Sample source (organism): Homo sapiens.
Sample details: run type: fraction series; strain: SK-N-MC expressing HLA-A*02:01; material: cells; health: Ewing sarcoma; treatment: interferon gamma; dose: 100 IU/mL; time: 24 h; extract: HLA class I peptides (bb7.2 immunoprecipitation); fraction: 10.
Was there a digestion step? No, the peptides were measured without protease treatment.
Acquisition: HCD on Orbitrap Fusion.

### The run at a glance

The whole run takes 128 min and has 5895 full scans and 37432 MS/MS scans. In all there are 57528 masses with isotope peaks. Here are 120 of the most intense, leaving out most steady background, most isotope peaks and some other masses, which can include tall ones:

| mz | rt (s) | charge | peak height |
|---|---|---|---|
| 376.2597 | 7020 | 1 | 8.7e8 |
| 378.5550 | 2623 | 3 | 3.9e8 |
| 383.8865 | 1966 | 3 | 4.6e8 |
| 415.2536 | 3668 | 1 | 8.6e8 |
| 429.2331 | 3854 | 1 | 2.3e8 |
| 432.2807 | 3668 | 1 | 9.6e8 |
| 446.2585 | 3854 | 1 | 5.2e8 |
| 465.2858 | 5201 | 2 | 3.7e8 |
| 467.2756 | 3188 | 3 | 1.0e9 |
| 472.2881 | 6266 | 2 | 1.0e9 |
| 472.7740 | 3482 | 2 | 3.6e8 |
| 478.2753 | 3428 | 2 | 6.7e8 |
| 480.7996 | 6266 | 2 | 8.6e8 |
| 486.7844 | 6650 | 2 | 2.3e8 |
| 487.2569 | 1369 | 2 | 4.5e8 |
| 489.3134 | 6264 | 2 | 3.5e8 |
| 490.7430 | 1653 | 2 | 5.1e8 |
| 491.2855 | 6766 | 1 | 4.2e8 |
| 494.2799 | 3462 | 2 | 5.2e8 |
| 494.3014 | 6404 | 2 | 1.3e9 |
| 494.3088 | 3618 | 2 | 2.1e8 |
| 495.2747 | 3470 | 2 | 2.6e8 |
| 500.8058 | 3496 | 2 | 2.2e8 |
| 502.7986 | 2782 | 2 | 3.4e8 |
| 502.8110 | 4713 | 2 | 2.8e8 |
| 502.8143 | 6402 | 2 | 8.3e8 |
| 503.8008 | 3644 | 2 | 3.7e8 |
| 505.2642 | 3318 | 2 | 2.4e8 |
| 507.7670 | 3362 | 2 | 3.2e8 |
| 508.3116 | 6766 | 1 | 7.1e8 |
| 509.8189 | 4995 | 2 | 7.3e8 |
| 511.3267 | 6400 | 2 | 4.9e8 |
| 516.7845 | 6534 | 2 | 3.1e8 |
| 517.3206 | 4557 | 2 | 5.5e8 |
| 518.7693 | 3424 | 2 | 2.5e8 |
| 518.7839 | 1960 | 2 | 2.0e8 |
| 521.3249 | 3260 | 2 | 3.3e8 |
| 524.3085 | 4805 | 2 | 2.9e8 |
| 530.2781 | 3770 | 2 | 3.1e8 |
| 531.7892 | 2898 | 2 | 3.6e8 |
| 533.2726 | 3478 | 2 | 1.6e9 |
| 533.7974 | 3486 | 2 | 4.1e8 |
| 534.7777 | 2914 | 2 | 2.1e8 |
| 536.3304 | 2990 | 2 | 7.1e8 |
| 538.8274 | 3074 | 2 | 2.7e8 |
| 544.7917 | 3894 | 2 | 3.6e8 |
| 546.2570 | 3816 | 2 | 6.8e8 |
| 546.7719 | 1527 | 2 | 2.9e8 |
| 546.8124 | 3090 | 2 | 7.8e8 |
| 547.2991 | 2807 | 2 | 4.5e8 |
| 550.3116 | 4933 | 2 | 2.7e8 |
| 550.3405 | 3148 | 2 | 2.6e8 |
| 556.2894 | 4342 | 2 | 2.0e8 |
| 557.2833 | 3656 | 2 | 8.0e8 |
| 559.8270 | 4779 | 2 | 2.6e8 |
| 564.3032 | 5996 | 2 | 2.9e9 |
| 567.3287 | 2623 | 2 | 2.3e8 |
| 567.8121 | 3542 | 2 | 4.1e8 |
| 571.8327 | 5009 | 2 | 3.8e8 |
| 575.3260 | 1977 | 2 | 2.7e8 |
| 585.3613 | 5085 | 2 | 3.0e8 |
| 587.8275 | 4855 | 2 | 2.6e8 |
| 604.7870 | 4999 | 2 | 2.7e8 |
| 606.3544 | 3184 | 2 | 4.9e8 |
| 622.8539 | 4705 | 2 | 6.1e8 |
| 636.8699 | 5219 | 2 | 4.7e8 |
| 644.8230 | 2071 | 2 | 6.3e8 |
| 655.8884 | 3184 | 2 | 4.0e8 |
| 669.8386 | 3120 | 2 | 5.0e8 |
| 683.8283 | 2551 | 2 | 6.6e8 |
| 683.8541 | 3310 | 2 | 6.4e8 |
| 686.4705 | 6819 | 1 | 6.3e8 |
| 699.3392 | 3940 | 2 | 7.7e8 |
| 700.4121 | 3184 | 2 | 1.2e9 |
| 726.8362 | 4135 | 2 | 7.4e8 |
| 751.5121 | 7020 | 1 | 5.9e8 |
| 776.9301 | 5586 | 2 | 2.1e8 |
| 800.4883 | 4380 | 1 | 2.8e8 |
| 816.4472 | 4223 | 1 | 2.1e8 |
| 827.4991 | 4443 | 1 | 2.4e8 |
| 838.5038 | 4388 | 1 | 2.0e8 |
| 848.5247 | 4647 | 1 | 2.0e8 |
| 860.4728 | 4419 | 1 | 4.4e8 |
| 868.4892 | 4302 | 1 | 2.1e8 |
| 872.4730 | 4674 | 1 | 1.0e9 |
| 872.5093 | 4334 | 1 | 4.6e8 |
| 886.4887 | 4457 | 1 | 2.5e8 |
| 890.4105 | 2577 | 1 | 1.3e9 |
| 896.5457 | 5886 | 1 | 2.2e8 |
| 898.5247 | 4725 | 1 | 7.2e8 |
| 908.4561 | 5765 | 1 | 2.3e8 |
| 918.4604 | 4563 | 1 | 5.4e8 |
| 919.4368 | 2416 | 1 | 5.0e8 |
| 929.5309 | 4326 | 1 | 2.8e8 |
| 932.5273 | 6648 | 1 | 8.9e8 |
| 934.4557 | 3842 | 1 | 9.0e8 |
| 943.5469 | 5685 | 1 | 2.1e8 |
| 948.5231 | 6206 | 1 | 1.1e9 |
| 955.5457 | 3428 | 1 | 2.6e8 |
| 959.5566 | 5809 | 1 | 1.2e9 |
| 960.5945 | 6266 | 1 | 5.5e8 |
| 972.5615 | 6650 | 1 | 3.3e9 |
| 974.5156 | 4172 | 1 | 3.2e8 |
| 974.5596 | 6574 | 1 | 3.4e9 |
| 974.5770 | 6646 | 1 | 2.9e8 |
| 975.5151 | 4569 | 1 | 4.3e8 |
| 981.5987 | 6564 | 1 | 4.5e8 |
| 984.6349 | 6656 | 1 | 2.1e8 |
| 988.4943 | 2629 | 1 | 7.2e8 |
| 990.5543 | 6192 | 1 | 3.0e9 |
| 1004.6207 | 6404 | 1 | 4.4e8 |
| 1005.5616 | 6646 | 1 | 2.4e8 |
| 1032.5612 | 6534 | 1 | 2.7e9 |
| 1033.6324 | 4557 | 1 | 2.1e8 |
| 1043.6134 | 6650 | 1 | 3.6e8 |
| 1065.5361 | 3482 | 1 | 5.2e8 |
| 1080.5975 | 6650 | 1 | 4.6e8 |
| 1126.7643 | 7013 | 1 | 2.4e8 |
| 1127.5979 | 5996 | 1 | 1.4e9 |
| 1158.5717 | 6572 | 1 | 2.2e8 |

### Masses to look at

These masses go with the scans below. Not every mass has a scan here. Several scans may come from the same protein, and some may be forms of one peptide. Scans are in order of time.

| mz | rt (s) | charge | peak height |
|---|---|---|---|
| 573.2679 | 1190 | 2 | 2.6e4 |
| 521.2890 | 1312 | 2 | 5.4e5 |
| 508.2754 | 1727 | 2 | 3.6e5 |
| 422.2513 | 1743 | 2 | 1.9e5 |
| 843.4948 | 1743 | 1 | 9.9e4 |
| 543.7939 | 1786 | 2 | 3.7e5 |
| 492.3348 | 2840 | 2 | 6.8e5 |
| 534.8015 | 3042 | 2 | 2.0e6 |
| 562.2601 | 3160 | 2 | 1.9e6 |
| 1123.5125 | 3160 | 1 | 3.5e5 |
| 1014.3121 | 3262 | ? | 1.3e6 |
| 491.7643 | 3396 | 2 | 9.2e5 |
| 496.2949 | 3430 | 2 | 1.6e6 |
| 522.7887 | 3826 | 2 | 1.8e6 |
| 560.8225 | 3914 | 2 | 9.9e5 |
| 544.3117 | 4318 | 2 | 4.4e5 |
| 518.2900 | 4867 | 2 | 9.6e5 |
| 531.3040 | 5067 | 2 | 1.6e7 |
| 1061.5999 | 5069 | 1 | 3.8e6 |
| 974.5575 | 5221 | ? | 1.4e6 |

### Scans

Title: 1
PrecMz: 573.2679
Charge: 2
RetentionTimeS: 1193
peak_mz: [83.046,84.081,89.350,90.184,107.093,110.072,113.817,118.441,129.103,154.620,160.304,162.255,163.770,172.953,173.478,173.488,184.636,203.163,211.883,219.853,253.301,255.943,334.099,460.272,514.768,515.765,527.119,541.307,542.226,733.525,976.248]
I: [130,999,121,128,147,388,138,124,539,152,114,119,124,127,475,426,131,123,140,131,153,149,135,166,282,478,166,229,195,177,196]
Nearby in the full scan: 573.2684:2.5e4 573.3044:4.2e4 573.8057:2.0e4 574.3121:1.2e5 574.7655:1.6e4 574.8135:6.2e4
Fragment assignments: none
Suggested sequence: no peptide assigned

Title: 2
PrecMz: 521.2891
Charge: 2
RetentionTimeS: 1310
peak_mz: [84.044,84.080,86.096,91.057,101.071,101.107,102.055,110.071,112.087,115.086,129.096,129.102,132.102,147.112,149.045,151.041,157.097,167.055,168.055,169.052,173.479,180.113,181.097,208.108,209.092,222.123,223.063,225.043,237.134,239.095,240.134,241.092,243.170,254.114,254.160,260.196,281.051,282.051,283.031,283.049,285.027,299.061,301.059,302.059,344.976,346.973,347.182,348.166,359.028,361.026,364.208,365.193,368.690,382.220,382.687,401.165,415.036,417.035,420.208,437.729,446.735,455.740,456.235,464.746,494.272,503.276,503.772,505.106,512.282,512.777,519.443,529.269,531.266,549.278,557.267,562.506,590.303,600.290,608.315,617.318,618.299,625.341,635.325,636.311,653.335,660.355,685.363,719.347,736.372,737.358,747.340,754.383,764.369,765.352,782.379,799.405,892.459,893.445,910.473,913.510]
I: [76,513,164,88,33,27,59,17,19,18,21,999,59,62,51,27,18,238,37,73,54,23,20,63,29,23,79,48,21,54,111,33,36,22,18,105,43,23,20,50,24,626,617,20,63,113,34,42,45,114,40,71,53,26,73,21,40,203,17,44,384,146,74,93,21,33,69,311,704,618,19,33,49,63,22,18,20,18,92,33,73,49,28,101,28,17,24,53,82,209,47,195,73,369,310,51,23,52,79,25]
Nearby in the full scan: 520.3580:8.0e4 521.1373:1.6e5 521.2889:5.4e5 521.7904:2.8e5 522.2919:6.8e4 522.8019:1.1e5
Fragment assignments: {"y_1": 132.102, "y_2": 260.196, "y_6": 660.355, "y_8": 913.510, "b_3": 382.220, "b_6": 653.335, "b_7": 782.379, "b_8": 910.473, "b_8^2+": 455.740, "y_2-NH3": 243.170, "b_2-H2O": 208.108, "b_2-NH3": 209.092, "b_3-H2O": 364.208, "b_3-NH3": 365.193, "b_5-NH3": 549.278, "b_6-H2O": 635.325, "b_6-NH3": 636.311, "b_7-H2O": 764.369, "b_7-NH3": 765.352, "b_7-H2O^2+": 382.687, "b_8-H2O": 892.459, "b_8-NH3": 893.445, "b_8-H2O^2+": 446.735, "a_1": 101.071, "a_6": 625.341, "a_7": 754.383, "precursor-H2O^2+": 512.282, "precursor-NH3^2+": 512.777, "PSSE internal": 401.165, "immonium E-H2O": 84.044, "immonium K-NH3": 84.080, "immonium L/I": 86.096, "immonium K": 101.107, "immonium E": 102.055, "immonium R-NH3": 112.087}
Suggested sequence: QPRPSSEKI (99%)
Source protein: POU domain, class 4, transcription factor 2 (POU4F2, Q12837) (or a close relative)

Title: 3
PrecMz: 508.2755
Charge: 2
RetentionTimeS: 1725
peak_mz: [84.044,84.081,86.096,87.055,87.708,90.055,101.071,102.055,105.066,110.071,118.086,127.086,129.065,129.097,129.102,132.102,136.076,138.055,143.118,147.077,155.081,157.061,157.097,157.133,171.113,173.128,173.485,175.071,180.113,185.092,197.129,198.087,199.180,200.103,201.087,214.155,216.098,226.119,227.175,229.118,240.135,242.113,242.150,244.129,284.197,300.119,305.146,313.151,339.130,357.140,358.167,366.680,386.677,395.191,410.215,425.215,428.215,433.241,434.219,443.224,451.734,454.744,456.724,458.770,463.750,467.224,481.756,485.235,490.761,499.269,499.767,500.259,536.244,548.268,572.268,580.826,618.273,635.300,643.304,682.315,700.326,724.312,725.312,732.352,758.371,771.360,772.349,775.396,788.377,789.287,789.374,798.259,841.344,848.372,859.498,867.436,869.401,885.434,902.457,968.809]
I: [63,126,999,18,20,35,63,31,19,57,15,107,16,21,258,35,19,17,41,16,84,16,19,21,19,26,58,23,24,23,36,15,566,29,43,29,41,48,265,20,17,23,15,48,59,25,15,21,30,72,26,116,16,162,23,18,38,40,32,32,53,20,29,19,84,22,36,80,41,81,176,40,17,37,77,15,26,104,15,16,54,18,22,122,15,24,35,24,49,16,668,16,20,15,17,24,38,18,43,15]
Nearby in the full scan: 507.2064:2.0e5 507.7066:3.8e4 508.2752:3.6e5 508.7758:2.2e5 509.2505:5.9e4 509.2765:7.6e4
Fragment assignments: {"y_1": 90.055, "y_3": 305.146, "y_4": 433.241, "y_5": 548.268, "y_6": 635.300, "y_7": 732.352, "y_7^2+": 366.680, "y_8": 789.374, "y_8^2+": 395.191, "y_9": 902.457, "y_9^2+": 451.734, "b_2": 227.175, "b_3": 284.197, "b_9^2+": 463.750, "y_2-H2O": 200.103, "y_2-NH3": 201.087, "y_6-NH3": 618.273, "y_7-NH3^2+": 358.167, "y_8-H2O": 771.360, "y_8-NH3": 772.349, "y_8-NH3^2+": 386.677, "y_9-NH3": 885.434, "y_9-NH3^2+": 443.224, "b_9-H2O^2+": 454.744, "a_2": 199.180, "precursor-H2O^2+": 499.269, "precursor-NH3^2+": 499.767, "GP-CO internal": 127.086, "LG-CO internal": 143.118, "GP internal": 155.081, "PS-CO internal": 157.097, "LG internal": 171.113, "PS internal": 185.092, "SQ-H2O internal": 198.087, "SQ internal": 216.098, "GPS internal": 242.113, "DK internal": 244.129, "PSD internal": 300.119, "GPSD internal": 357.140, "PSDK internal": 428.215, "PSDKSQ internal": 643.304, "immonium Q-NH3": 84.044, "immonium K-NH3": 84.081, "immonium L/I": 86.096, "immonium Q": 101.071}
Suggested sequence: LLGPSDKSQA (99%)
Source protein: MICOS complex subunit MIC13 (MICOS13, Q5XKP0)

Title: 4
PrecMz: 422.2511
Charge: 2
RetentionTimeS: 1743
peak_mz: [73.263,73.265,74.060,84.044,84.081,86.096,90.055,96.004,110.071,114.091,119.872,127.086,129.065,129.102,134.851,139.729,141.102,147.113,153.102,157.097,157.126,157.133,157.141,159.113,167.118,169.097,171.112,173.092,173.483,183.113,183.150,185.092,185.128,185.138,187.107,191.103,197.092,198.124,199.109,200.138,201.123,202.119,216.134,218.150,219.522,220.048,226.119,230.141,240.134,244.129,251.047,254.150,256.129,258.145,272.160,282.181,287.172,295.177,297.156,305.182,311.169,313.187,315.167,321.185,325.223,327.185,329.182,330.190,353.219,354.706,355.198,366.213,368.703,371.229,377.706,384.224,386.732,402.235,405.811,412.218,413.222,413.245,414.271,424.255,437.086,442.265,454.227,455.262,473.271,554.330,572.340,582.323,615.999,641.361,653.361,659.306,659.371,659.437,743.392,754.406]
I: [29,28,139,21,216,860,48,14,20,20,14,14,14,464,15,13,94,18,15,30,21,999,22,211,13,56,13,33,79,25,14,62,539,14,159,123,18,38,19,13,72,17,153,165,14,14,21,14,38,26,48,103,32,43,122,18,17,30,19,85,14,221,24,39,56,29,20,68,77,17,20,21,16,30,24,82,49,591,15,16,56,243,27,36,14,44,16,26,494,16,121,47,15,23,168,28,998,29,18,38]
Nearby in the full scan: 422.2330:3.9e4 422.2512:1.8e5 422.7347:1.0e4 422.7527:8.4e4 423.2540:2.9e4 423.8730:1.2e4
Fragment assignments: {"y_1": 90.055, "y_2": 218.150, "y_3": 305.182, "y_4": 402.235, "y_5": 473.271, "y_6": 572.340, "y_7": 659.371, "y_7^2+": 330.190, "y_8^2+": 386.732, "b_2": 185.128, "b_3": 272.160, "b_4": 371.229, "b_5": 442.265, "y_2-H2O": 200.138, "y_2-NH3": 201.123, "y_3-H2O": 287.172, "y_4-H2O": 384.224, "y_5-H2O": 455.262, "y_6-H2O": 554.330, "y_7-H2O": 641.361, "y_7-H2O^2+": 321.185, "b_2-H2O": 167.118, "b_3-H2O": 254.150, "b_4-H2O": 353.219, "b_5-H2O": 424.255, "a_2": 157.133, "a_5": 414.271, "precursor-H2O^2+": 413.245, "AP-CO internal": 141.102, "PS-CO internal": 157.097, "SV-CO internal": 159.113, "AP internal": 169.097, "VA internal": 171.112, "PS internal": 185.092, "SV internal": 187.107, "SK-H2O internal": 198.124, "SK internal": 216.134, "SVA-H2O internal": 240.134, "APS internal": 256.129, "SVA internal": 258.145, "PSK-H2O internal": 295.177, "PSK internal": 313.187, "SVAP internal": 355.198, "immonium K-NH3": 84.081, "immonium L/I": 86.096}
Suggested sequence: ALSVAPSKA (99%)
Source protein: MICOS complex subunit MIC13 (MICOS13, Q5XKP0)

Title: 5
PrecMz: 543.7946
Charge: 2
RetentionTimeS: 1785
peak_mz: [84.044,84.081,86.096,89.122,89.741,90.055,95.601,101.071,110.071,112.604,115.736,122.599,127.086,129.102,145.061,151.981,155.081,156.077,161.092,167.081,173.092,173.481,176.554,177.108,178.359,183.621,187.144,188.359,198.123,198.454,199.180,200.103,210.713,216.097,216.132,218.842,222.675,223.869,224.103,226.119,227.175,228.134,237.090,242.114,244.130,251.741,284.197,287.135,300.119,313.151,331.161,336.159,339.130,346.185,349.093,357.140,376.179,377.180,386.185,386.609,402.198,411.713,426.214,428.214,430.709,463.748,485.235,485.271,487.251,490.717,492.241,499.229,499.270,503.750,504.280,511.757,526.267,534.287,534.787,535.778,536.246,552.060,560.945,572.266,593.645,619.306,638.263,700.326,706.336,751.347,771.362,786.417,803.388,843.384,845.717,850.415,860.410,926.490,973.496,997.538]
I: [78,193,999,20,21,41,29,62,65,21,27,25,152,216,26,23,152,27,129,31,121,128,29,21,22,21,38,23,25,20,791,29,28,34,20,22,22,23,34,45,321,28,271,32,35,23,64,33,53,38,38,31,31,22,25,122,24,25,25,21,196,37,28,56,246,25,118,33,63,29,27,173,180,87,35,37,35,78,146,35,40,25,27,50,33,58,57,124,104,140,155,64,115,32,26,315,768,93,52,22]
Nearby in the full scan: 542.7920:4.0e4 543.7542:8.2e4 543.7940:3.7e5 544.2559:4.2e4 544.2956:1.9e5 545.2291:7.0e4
Against scan 3, the neutral mass is about 71.04 Da heavier. Shared peaks include scan 3's b_2, b_3, b_9^2+ and y_1. Shifted by that mass: scan 3's y_3 to 376.179 (y_4 here), y_4 to 504.280 (y_5 here), y_5 to 619.306 (y_6 here), y_6 to 706.336 (y_7 here), y_7 to 803.388 (y_8 here).
Fragment assignments: {"y_1": 90.055, "y_2": 161.092, "y_4": 376.179, "y_5": 504.280, "y_6": 619.306, "y_7": 706.336, "y_8": 803.388, "y_8^2+": 402.198, "y_9": 860.410, "y_9^2+": 430.709, "y_10": 973.496, "y_10^2+": 487.251, "b_2": 227.175, "b_3": 284.197, "b_9": 926.490, "b_9^2+": 463.748, "b_10": 997.538, "b_10^2+": 499.270, "y_5-NH3^2+": 244.130, "y_9-NH3": 843.384, "a_2": 199.180, "precursor-H2O^2+": 534.787, "GP-CO internal": 127.086, "GP internal": 155.081, "KS-H2O internal": 198.123, "QA internal": 200.103, "SQ internal": 216.097, "KS internal": 216.132, "GPS-H2O internal": 224.103, "GPS internal": 242.114, "SQA internal": 287.135, "PSD internal": 300.119, "SDK-H2O internal": 313.151, "SDK internal": 331.161, "GPSD internal": 357.140, "PSDK internal": 428.214, "immonium Q-NH3": 84.044, "immonium K-NH3": 84.081, "immonium L/I": 86.096, "immonium Q": 101.071}
Suggested sequence: LLGPSDKSQAA (99%)
Source protein: MICOS complex subunit MIC13 (MICOS13, Q5XKP0)

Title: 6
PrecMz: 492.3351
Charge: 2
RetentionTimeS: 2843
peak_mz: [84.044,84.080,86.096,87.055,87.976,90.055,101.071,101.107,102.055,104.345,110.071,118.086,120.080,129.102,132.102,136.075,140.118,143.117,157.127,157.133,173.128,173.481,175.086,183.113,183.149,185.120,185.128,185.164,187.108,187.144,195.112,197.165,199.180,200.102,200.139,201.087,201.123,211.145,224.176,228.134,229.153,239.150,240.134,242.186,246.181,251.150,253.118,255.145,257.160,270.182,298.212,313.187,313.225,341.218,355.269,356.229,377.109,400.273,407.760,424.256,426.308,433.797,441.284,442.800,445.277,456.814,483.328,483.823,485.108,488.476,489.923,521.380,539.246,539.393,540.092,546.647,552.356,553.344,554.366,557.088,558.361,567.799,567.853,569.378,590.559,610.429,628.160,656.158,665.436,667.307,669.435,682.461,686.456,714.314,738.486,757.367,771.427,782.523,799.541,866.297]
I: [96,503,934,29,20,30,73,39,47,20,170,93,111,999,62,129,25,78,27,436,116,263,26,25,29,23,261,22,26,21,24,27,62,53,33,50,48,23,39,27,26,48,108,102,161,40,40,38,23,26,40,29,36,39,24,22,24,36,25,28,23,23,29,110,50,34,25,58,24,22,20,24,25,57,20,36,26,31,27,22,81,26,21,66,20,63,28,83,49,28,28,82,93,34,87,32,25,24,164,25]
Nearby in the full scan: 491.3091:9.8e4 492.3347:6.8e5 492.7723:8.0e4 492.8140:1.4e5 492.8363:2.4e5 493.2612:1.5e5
Fragment assignments: {"y_1": 118.086, "y_2": 246.181, "y_4": 445.277, "y_5": 558.361, "y_6": 686.456, "y_7": 799.541, "y_7^2+": 400.273, "y_8^2+": 456.814, "b_2": 185.128, "b_3": 298.212, "b_4": 426.308, "b_5": 539.393, "b_6": 610.429, "b_7": 738.486, "b_8^2+": 433.797, "y_2-NH3": 229.153, "y_3-H2O": 356.229, "y_6-NH3": 669.435, "b_5-H2O": 521.380, "a_2": 157.133, "precursor-H2O^2+": 483.328, "precursor-NH3^2+": 483.823, "LAQ internal": 313.187, "KLA internal": 313.225, "LLK internal": 355.269, "KLAQ internal": 441.284, "immonium Q-NH3": 84.044, "immonium K-NH3": 84.080, "immonium L/I": 86.096, "immonium Q": 101.071, "immonium K": 101.107}
Suggested sequence: ALLKLAQKV (99%)
Source protein: Complement C2 (C2, P06681)

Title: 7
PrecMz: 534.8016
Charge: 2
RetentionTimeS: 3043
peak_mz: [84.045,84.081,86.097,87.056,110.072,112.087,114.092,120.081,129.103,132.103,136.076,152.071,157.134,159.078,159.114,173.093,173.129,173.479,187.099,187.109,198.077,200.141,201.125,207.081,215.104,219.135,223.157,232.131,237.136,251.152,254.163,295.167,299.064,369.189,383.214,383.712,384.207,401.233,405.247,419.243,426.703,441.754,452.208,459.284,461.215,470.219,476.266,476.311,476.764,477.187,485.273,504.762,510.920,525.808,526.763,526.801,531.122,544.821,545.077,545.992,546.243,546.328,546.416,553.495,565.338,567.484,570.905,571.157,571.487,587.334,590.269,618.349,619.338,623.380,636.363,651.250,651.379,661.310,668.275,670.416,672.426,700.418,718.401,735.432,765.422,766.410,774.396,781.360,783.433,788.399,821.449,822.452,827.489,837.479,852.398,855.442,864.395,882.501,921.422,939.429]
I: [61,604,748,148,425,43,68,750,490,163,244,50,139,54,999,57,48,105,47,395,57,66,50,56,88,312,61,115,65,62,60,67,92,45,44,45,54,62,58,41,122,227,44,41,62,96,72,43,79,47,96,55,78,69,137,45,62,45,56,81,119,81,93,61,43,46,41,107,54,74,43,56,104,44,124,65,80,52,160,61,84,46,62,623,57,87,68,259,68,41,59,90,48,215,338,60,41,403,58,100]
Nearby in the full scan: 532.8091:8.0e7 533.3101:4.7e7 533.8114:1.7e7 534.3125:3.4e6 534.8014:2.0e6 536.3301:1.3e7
Fragment assignments: {"y_2": 232.131, "y_3": 369.189, "y_6": 735.432, "y_7": 882.501, "y_7^2+": 441.754, "b_2": 187.109, "b_5": 587.334, "b_6": 700.418, "b_7": 837.479, "b_7^2+": 419.243, "b_8^2+": 476.266, "y_2-NH3": 215.104, "y_6-NH3": 718.401, "a_2": 159.114, "a_6": 672.426, "LH-CO internal": 223.157, "LH internal": 251.152, "PR internal": 254.163, "FPR internal": 401.233, "PRLHN internal": 618.349, "immonium L/I": 86.097, "immonium N": 87.056, "immonium H": 110.072, "immonium R-NH3": 112.087, "immonium F": 120.081, "b_8^2+ isotope": 476.764}
Suggested sequence: SVFPRLHNV (99%)
Source protein: Unhealthy ribosome biogenesis protein 2 homolog (URB2, Q14146)

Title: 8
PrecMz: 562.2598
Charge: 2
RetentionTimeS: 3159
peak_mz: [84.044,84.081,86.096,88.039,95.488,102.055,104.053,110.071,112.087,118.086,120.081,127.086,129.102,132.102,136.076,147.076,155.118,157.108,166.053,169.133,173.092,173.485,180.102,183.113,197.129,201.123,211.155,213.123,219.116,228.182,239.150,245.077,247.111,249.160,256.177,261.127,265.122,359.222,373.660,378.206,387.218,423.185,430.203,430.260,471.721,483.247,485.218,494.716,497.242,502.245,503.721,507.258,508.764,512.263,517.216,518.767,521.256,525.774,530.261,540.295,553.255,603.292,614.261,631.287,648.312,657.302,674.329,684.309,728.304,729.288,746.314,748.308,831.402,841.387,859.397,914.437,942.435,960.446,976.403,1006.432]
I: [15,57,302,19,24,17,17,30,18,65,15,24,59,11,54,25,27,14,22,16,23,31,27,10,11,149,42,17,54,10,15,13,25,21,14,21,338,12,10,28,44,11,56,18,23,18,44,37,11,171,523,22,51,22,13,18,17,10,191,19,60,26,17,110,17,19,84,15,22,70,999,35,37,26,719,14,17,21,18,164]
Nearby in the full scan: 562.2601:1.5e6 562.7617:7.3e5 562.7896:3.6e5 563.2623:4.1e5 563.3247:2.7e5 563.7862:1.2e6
Fragment assignments: {"y_1": 118.086, "y_2": 265.122, "y_3": 378.206, "b_2": 256.177, "b_3": 387.218, "b_4": 502.245, "b_5": 631.287, "b_6": 746.314, "b_6^2+": 373.660, "b_7": 859.397, "b_7^2+": 430.203, "b_8": 1006.432, "b_8^2+": 503.721, "y_2-CH4SO": 201.123, "y_2-H2O": 247.111, "b_2-NH3": 239.150, "b_4-NH3": 485.218, "b_5-NH3": 614.261, "b_6-H2O": 728.304, "b_6-NH3": 729.288, "b_7-H2O": 841.387, "b_8-CH4SO": 942.435, "b_8-H2O^2+": 494.716, "a_2": 228.182, "a_3": 359.222, "a_5": 603.292, "a_7": 831.402, "precursor-CH4SO^2+": 530.261, "precursor-H2O^2+": 553.255, "DE internal": 245.077, "IM[Oxidation] internal": 261.127, "immonium E-H2O": 84.044, "immonium L/I": 86.096, "immonium D": 88.039, "immonium E": 102.055, "immonium M": 104.053, "immonium R-NH3": 112.087}
Suggested sequence: RVMDEDIM[Oxidation]V (99%)
Source protein: PHD finger protein 23 (PHF23, Q9BUL5)

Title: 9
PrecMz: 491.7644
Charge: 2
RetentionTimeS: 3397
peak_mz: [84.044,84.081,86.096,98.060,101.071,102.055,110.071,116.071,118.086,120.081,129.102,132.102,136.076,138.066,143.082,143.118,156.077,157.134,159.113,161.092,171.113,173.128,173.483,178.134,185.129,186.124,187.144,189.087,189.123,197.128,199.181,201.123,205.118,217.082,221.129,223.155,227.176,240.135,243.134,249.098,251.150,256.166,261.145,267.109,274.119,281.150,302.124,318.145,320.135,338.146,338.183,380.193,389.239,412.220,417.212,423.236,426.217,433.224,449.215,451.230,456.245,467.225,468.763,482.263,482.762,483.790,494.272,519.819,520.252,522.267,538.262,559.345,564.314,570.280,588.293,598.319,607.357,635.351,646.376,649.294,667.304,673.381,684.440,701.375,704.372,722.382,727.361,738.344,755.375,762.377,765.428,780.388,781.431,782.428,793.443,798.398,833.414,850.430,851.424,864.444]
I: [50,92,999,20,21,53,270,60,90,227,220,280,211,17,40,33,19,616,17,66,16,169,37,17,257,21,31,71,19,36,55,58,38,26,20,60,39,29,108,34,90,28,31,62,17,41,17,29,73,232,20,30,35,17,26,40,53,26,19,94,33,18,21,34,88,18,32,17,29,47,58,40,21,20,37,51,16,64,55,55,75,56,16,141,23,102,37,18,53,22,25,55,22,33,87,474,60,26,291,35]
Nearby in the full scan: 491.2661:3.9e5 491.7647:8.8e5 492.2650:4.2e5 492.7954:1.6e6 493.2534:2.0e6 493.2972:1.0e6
Fragment assignments: {"y_1": 132.102, "y_2": 261.145, "y_5": 598.319, "y_6": 727.361, "y_7": 798.398, "y_8^2+": 456.245, "b_2": 185.129, "b_3": 256.166, "b_5": 522.267, "b_6": 635.351, "b_7": 722.382, "b_8": 851.424, "b_8^2+": 426.217, "y_2-H2O": 243.134, "y_7-H2O": 780.388, "b_7-H2O": 704.372, "b_8-H2O": 833.414, "b_8-H2O^2+": 417.212, "a_2": 157.134, "a_5": 494.272, "a_6": 607.357, "precursor-H2O^2+": 482.762, "LS-CO internal": 173.128, "LS internal": 201.123, "SE internal": 217.082, "HL-CO internal": 223.155, "EH-H2O internal": 249.098, "HL internal": 251.150, "EH internal": 267.109, "AEH-H2O internal": 320.135, "AEH internal": 338.146, "HLS internal": 338.183, "EHL internal": 380.193, "LAEH internal": 451.230, "EHLS internal": 467.225, "immonium E-H2O": 84.044, "immonium L/I": 86.096, "immonium E": 102.055, "immonium H": 110.071}
Suggested sequence: ALAEHLSEL (99%)
Source protein: 12S rRNA N(4)-cytidine methyltransferase METTL15 (METTL15, A6NJ78) (or a close relative)
Probably co-isolated: STFSGIKEL (2+), giving b_2 189.087, y_3 389.239, y_5 559.345, y_6 646.376, y_7 793.443, b_8 850.430

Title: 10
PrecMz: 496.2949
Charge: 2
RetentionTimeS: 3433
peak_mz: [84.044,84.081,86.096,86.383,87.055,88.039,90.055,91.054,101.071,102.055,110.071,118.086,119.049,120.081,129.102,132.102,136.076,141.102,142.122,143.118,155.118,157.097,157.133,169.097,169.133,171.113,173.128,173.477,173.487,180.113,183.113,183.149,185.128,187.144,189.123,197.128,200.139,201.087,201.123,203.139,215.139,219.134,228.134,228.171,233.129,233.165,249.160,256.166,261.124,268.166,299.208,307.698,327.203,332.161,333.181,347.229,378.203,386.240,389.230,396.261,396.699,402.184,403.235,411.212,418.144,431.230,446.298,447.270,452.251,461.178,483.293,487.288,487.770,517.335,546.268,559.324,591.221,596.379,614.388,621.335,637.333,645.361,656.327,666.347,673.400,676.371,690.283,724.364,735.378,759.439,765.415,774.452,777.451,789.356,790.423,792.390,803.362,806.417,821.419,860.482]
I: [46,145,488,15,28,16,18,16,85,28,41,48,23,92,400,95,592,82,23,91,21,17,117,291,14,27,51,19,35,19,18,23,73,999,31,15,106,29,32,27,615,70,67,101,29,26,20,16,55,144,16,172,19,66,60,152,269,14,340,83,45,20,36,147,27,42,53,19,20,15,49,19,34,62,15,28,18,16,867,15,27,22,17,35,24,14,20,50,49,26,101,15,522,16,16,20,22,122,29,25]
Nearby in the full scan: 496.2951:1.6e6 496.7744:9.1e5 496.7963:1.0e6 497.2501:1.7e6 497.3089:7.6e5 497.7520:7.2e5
Fragment assignments: {"y_1": 132.102, "y_2": 219.134, "y_3": 347.229, "y_4": 446.298, "y_5": 517.335, "y_6": 614.388, "y_6^2+": 307.698, "y_7": 777.451, "y_7^2+": 389.230, "b_2": 215.139, "b_3": 378.203, "b_6": 645.361, "b_8": 860.482, "y_2-H2O": 201.123, "y_6-H2O": 596.379, "y_7-H2O": 759.439, "b_2-H2O": 197.128, "a_2": 187.144, "precursor-H2O^2+": 487.288, "PA-CO internal": 141.102, "PA internal": 169.097, "VK internal": 228.171, "YP-CO internal": 233.129, "YP internal": 261.124, "AVK internal": 299.208, "YPA internal": 332.161, "AVKS internal": 386.240, "PAVK internal": 396.261, "YPAV internal": 431.230, "PAVKS internal": 483.293, "immonium K-NH3": 84.081, "immonium L/I": 86.096, "immonium Y": 136.076}
Suggested sequence: TLYPAVKSL (99%)
Source protein: Unhealthy ribosome biogenesis protein 2 homolog (URB2, Q14146)
Probably co-isolated: GLPSFSREV (2+), giving y_1 118.086, b_2 171.113, b_3 268.166, y_5 637.333, y_6 724.364, y_7 821.419

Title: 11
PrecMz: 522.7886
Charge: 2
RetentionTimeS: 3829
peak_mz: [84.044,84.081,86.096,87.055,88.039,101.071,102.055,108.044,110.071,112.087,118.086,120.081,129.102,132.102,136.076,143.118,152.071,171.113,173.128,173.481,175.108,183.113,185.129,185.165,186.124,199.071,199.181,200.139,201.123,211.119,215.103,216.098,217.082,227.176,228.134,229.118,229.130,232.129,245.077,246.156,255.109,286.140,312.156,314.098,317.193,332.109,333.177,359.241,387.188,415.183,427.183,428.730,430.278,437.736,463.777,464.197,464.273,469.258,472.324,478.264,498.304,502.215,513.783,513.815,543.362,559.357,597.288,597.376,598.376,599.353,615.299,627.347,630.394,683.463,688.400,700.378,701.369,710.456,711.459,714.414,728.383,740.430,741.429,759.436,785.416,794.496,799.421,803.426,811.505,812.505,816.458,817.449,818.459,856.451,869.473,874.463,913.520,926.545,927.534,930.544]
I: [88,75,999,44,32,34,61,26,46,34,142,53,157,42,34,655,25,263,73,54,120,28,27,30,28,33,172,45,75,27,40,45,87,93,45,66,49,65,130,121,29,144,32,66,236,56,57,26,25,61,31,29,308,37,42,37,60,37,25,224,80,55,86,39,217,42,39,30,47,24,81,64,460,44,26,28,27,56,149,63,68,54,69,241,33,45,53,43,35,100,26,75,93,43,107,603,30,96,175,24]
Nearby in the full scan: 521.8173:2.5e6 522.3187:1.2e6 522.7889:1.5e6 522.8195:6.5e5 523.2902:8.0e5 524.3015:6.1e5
Fragment assignments: {"y_2": 246.156, "y_3": 317.193, "y_4": 430.278, "y_5": 543.362, "y_6": 630.394, "y_7": 759.436, "y_8": 874.463, "y_8^2+": 437.736, "b_2": 171.113, "b_3": 286.140, "b_4": 415.183, "b_5": 502.215, "b_6": 615.299, "b_7": 728.383, "b_8": 799.421, "b_9^2+": 478.264, "y_2-NH3": 229.130, "y_7-H2O": 741.429, "y_8-H2O": 856.451, "y_8-H2O^2+": 428.730, "b_6-H2O": 597.288, "b_9-H2O^2+": 469.258, "a_2": 143.118, "a_4": 387.188, "precursor-H2O^2+": 513.783, "SL-CO internal": 173.128, "SL-H2O internal": 183.113, "LA internal": 185.129, "ES-H2O internal": 199.071, "SL internal": 201.123, "ES internal": 217.082, "LD internal": 229.118, "DE internal": 245.077, "DES-H2O internal": 314.098, "DES internal": 332.109, "immonium E-H2O": 84.044, "immonium L/I": 86.096, "immonium D": 88.039, "immonium E": 102.055, "immonium R-NH3": 112.087}
Suggested sequence: GLDESLLARA (99%)
Source protein: POU domain, class 4, transcription factor 2 (POU4F2, Q12837)
Probably co-isolated: LLDRVITNV (2+), giving y_1 118.086, b_2 227.176, y_2 232.129, y_3 333.177, b_4 498.304, b_5 597.376, b_6 710.456, b_7 811.505, y_7 816.458

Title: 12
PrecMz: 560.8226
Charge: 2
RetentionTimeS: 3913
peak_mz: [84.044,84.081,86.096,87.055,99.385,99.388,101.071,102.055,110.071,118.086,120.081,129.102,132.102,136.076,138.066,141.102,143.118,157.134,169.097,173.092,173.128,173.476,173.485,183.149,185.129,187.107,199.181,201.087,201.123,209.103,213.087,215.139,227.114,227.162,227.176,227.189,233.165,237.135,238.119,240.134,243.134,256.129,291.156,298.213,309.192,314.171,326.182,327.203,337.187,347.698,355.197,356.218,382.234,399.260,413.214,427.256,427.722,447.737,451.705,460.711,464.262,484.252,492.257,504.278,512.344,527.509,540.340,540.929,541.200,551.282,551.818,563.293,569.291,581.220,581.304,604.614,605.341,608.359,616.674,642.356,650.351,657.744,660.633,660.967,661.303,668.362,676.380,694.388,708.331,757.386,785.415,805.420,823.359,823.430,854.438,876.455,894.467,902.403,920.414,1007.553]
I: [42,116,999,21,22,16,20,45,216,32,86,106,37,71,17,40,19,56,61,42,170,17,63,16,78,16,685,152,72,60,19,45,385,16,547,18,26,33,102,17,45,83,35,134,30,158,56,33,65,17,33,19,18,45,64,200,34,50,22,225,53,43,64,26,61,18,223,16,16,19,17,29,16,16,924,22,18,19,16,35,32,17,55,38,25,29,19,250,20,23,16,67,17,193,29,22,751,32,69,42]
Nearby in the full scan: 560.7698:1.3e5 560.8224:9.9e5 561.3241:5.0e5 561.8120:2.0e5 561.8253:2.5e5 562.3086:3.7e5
Fragment assignments: {"y_2": 227.114, "y_3": 326.182, "y_4": 413.214, "y_5": 484.252, "y_6": 581.304, "y_6^2+": 291.156, "y_7": 694.388, "y_7^2+": 347.698, "y_8": 823.430, "y_9": 894.467, "y_9^2+": 447.737, "y_10": 1007.553, "y_10^2+": 504.278, "b_2": 227.176, "b_3": 298.213, "b_4": 427.256, "b_5": 540.340, "y_2-H2O": 209.103, "y_6-H2O": 563.293, "y_7-H2O": 676.380, "y_8-H2O": 805.420, "y_9-H2O": 876.455, "a_2": 199.181, "a_4": 399.260, "a_5": 512.344, "precursor-H2O^2+": 551.818, "PA-CO internal": 141.102, "LA-CO internal": 157.134, "PA internal": 169.097, "AE-CO internal": 173.092, "LA internal": 185.129, "SV internal": 187.107, "AE internal": 201.087, "EL-CO internal": 215.139, "VH internal": 237.135, "PAS-H2O internal": 238.119, "EL internal": 243.134, "PAS internal": 256.129, "LAE internal": 314.171, "PASV internal": 355.197, "PASVH internal": 492.257, "immonium E-H2O": 84.044, "immonium L/I": 86.096, "immonium E": 102.055, "immonium H": 110.071}
Suggested sequence: LLAELPASVHA (99%)
Source protein: Flotillin-2 (FLOT2, Q14254)

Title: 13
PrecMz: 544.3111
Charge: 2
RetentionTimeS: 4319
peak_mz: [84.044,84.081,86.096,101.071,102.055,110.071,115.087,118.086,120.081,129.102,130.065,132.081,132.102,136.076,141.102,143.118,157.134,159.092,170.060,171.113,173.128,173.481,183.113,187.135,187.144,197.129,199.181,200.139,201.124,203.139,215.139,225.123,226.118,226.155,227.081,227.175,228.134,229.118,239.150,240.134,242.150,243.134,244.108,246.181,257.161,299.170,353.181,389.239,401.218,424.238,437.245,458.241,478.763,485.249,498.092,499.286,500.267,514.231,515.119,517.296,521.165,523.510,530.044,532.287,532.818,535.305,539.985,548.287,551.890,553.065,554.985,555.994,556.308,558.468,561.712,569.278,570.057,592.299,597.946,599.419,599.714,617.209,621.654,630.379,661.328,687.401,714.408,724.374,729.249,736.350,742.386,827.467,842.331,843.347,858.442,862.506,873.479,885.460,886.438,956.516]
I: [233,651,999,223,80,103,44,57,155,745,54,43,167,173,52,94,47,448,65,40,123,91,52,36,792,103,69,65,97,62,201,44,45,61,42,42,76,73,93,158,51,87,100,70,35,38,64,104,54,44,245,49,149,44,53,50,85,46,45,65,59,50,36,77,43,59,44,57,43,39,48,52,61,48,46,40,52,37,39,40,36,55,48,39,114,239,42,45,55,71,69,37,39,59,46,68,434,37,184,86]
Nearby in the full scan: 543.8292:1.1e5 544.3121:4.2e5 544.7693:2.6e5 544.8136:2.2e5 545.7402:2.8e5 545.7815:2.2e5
Fragment assignments: {"y_1": 132.102, "y_3": 389.239, "y_4": 517.296, "y_5": 630.379, "y_6": 687.401, "y_7": 873.479, "y_7^2+": 437.245, "b_2": 215.139, "b_3": 401.218, "b_4": 458.241, "b_7": 827.467, "b_8": 956.516, "b_8^2+": 478.763, "y_2-H2O": 243.134, "y_4-H2O": 499.286, "y_4-NH3": 500.267, "b_2-H2O": 197.129, "a_2": 187.144, "precursor-H2O^2+": 535.305, "GI-CO internal": 143.118, "GI internal": 171.113, "IQ internal": 242.150, "WG internal": 244.108, "QK internal": 257.161, "GIQ internal": 299.170, "WGIQ internal": 485.249, "immonium E-H2O": 84.044, "immonium K-NH3": 84.081, "immonium L/I": 86.096, "immonium Q": 101.071, "immonium E": 102.055, "immonium W": 159.092}
Suggested sequence: TLWGIQKEL (99%)
Source protein: L-lactate dehydrogenase A chain (LDHA, P00338)

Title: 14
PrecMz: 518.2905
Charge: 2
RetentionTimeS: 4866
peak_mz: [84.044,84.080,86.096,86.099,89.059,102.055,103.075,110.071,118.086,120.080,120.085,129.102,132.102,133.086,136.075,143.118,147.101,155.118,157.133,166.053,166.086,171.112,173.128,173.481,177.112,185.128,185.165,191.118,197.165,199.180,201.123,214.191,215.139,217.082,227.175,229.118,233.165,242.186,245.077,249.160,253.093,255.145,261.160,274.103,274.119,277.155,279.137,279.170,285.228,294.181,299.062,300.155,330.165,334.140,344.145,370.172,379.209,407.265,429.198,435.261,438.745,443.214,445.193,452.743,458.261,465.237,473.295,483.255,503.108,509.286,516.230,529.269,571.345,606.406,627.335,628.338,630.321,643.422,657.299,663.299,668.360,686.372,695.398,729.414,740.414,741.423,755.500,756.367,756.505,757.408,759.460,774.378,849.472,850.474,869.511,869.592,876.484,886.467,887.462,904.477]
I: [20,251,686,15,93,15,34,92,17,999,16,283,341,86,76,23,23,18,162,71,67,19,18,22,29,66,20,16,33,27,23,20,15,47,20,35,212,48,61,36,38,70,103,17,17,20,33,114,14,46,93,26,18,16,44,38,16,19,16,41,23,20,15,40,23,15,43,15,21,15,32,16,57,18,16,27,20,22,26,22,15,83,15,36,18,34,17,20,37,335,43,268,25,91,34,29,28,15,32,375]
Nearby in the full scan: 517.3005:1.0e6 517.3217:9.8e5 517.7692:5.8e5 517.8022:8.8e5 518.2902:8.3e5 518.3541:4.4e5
Fragment assignments: {"y_1": 132.102, "y_2": 279.170, "y_4": 465.237, "b_2": 242.186, "b_4": 458.261, "b_5": 571.345, "b_6": 686.372, "b_7": 757.408, "b_7^2+": 379.209, "b_8": 904.477, "b_8^2+": 452.743, "y_2-H2O": 261.160, "b_6-H2O": 668.360, "b_8-H2O": 886.467, "a_2": 214.191, "a_7": 729.414, "a_8": 876.484, "precursor-H2O^2+": 509.286, "IS-CO internal": 173.128, "IS internal": 201.123, "SE internal": 217.082, "LD internal": 229.118, "ISE internal": 330.165, "DAF internal": 334.140, "SELD internal": 445.193, "immonium E-H2O": 84.044, "immonium K-NH3": 84.080, "immonium L/I": 86.096, "immonium E": 102.055, "immonium F": 120.080}
Suggested sequence: KISELDAFL (99%)
Source protein: Proteasome activator complex subunit 1 (PSME1, Q06323)
Probably co-isolated: ALDEVVLKF (2+), giving y_1 166.086, b_2 185.128, y_2 294.181, b_3 300.155, y_3 407.265, b_4 429.198, b_6 627.335, b_7 740.414, y_7 849.472

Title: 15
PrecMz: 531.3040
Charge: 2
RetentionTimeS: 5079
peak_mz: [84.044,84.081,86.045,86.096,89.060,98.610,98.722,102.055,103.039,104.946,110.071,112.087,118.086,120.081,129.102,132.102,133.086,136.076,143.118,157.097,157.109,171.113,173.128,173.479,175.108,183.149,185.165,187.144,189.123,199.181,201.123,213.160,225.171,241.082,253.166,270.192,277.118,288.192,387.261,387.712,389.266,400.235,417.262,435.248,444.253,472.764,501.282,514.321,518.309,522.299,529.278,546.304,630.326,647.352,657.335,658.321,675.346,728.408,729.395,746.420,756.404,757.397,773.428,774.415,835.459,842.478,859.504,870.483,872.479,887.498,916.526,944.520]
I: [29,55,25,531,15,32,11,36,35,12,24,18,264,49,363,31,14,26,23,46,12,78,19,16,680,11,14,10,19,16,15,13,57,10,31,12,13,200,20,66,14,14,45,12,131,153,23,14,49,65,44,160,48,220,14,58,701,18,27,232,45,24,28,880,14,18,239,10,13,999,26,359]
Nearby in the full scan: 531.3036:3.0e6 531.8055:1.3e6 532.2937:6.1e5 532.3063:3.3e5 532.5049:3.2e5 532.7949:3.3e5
Fragment assignments: {"y_1": 118.086, "y_2": 175.108, "y_3": 288.192, "y_4": 387.261, "b_2": 270.192, "b_3": 417.262, "b_4": 546.304, "b_5": 675.346, "b_6": 774.415, "b_6^2+": 387.712, "b_7": 887.498, "b_7^2+": 444.253, "b_8": 944.520, "b_8^2+": 472.764, "y_2-H2O": 157.097, "b_2-NH3": 253.166, "b_3-NH3": 400.235, "b_4-NH3": 529.278, "b_5-H2O": 657.335, "b_5-NH3": 658.321, "b_6-H2O": 756.404, "b_7-H2O^2+": 435.248, "a_3": 389.266, "a_4": 518.309, "a_5": 647.352, "a_6": 746.420, "a_7": 859.504, "a_8": 916.526, "precursor-H2O^2+": 522.299, "LG-CO internal": 143.118, "LG internal": 171.113, "VL-CO internal": 185.165, "VL internal": 213.160, "FE internal": 277.118, "immonium E-H2O": 84.044, "immonium L/I": 86.096, "immonium E": 102.055, "immonium R-NH3": 112.087, "immonium F": 120.081}
Suggested sequence: RLFEEVLGV (99%)
Source protein: Unhealthy ribosome biogenesis protein 2 homolog (URB2, Q14146)

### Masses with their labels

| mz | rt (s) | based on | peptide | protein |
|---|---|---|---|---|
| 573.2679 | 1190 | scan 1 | unknown | - |
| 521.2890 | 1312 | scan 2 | QPRPSSEKI | POU4F2 (or a close relative) |
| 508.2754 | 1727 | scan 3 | LLGPSDKSQA | MICOS13 |
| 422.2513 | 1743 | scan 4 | ALSVAPSKA | MICOS13 |
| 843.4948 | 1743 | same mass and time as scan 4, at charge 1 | ALSVAPSKA | MICOS13 |
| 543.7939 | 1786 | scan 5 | LLGPSDKSQAA | MICOS13 |
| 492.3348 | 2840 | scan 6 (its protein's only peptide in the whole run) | ALLKLAQKV | C2 (rests on one peptide) |
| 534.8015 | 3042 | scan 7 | SVFPRLHNV | URB2 |
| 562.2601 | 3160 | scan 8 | RVMDEDIM[Oxidation]V | PHF23 |
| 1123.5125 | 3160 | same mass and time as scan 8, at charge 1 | RVMDEDIM[Oxidation]V | PHF23 |
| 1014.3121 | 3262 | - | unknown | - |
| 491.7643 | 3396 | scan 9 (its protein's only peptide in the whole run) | ALAEHLSEL | METTL15 (or a close relative) (rests on one peptide) |
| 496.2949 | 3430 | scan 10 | TLYPAVKSL | URB2 |
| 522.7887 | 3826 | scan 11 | GLDESLLARA | POU4F2 |
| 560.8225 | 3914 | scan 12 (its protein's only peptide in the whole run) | LLAELPASVHA | FLOT2 (rests on one peptide) |
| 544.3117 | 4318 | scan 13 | TLWGIQKEL | LDHA |
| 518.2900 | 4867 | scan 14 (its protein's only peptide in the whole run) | KISELDAFL | PSME1 (rests on one peptide) |
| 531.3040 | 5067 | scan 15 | RLFEEVLGV | URB2 |
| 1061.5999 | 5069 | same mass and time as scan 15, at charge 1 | RLFEEVLGV | URB2 |
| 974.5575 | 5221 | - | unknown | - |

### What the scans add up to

- Scans 2 and 11: 2 peptides of POU domain, class 4, transcription factor 2 (POU4F2, Q12837). These scans cover residues 102-111 and 367-375 of its 409 residues. 1 of the peptides could also come from a close relative.
- Scans 3, 4 and 5: 3 peptides of MICOS complex subunit MIC13 (MICOS13, Q5XKP0). These scans cover residues 30-40 and 94-102 of its 118 residues.
- Scans 7, 10 and 15: 3 peptides of Unhealthy ribosome biogenesis protein 2 homolog (URB2, Q14146). These scans cover residues 468-476, 1365-1373 and 1461-1469 of its 1524 residues.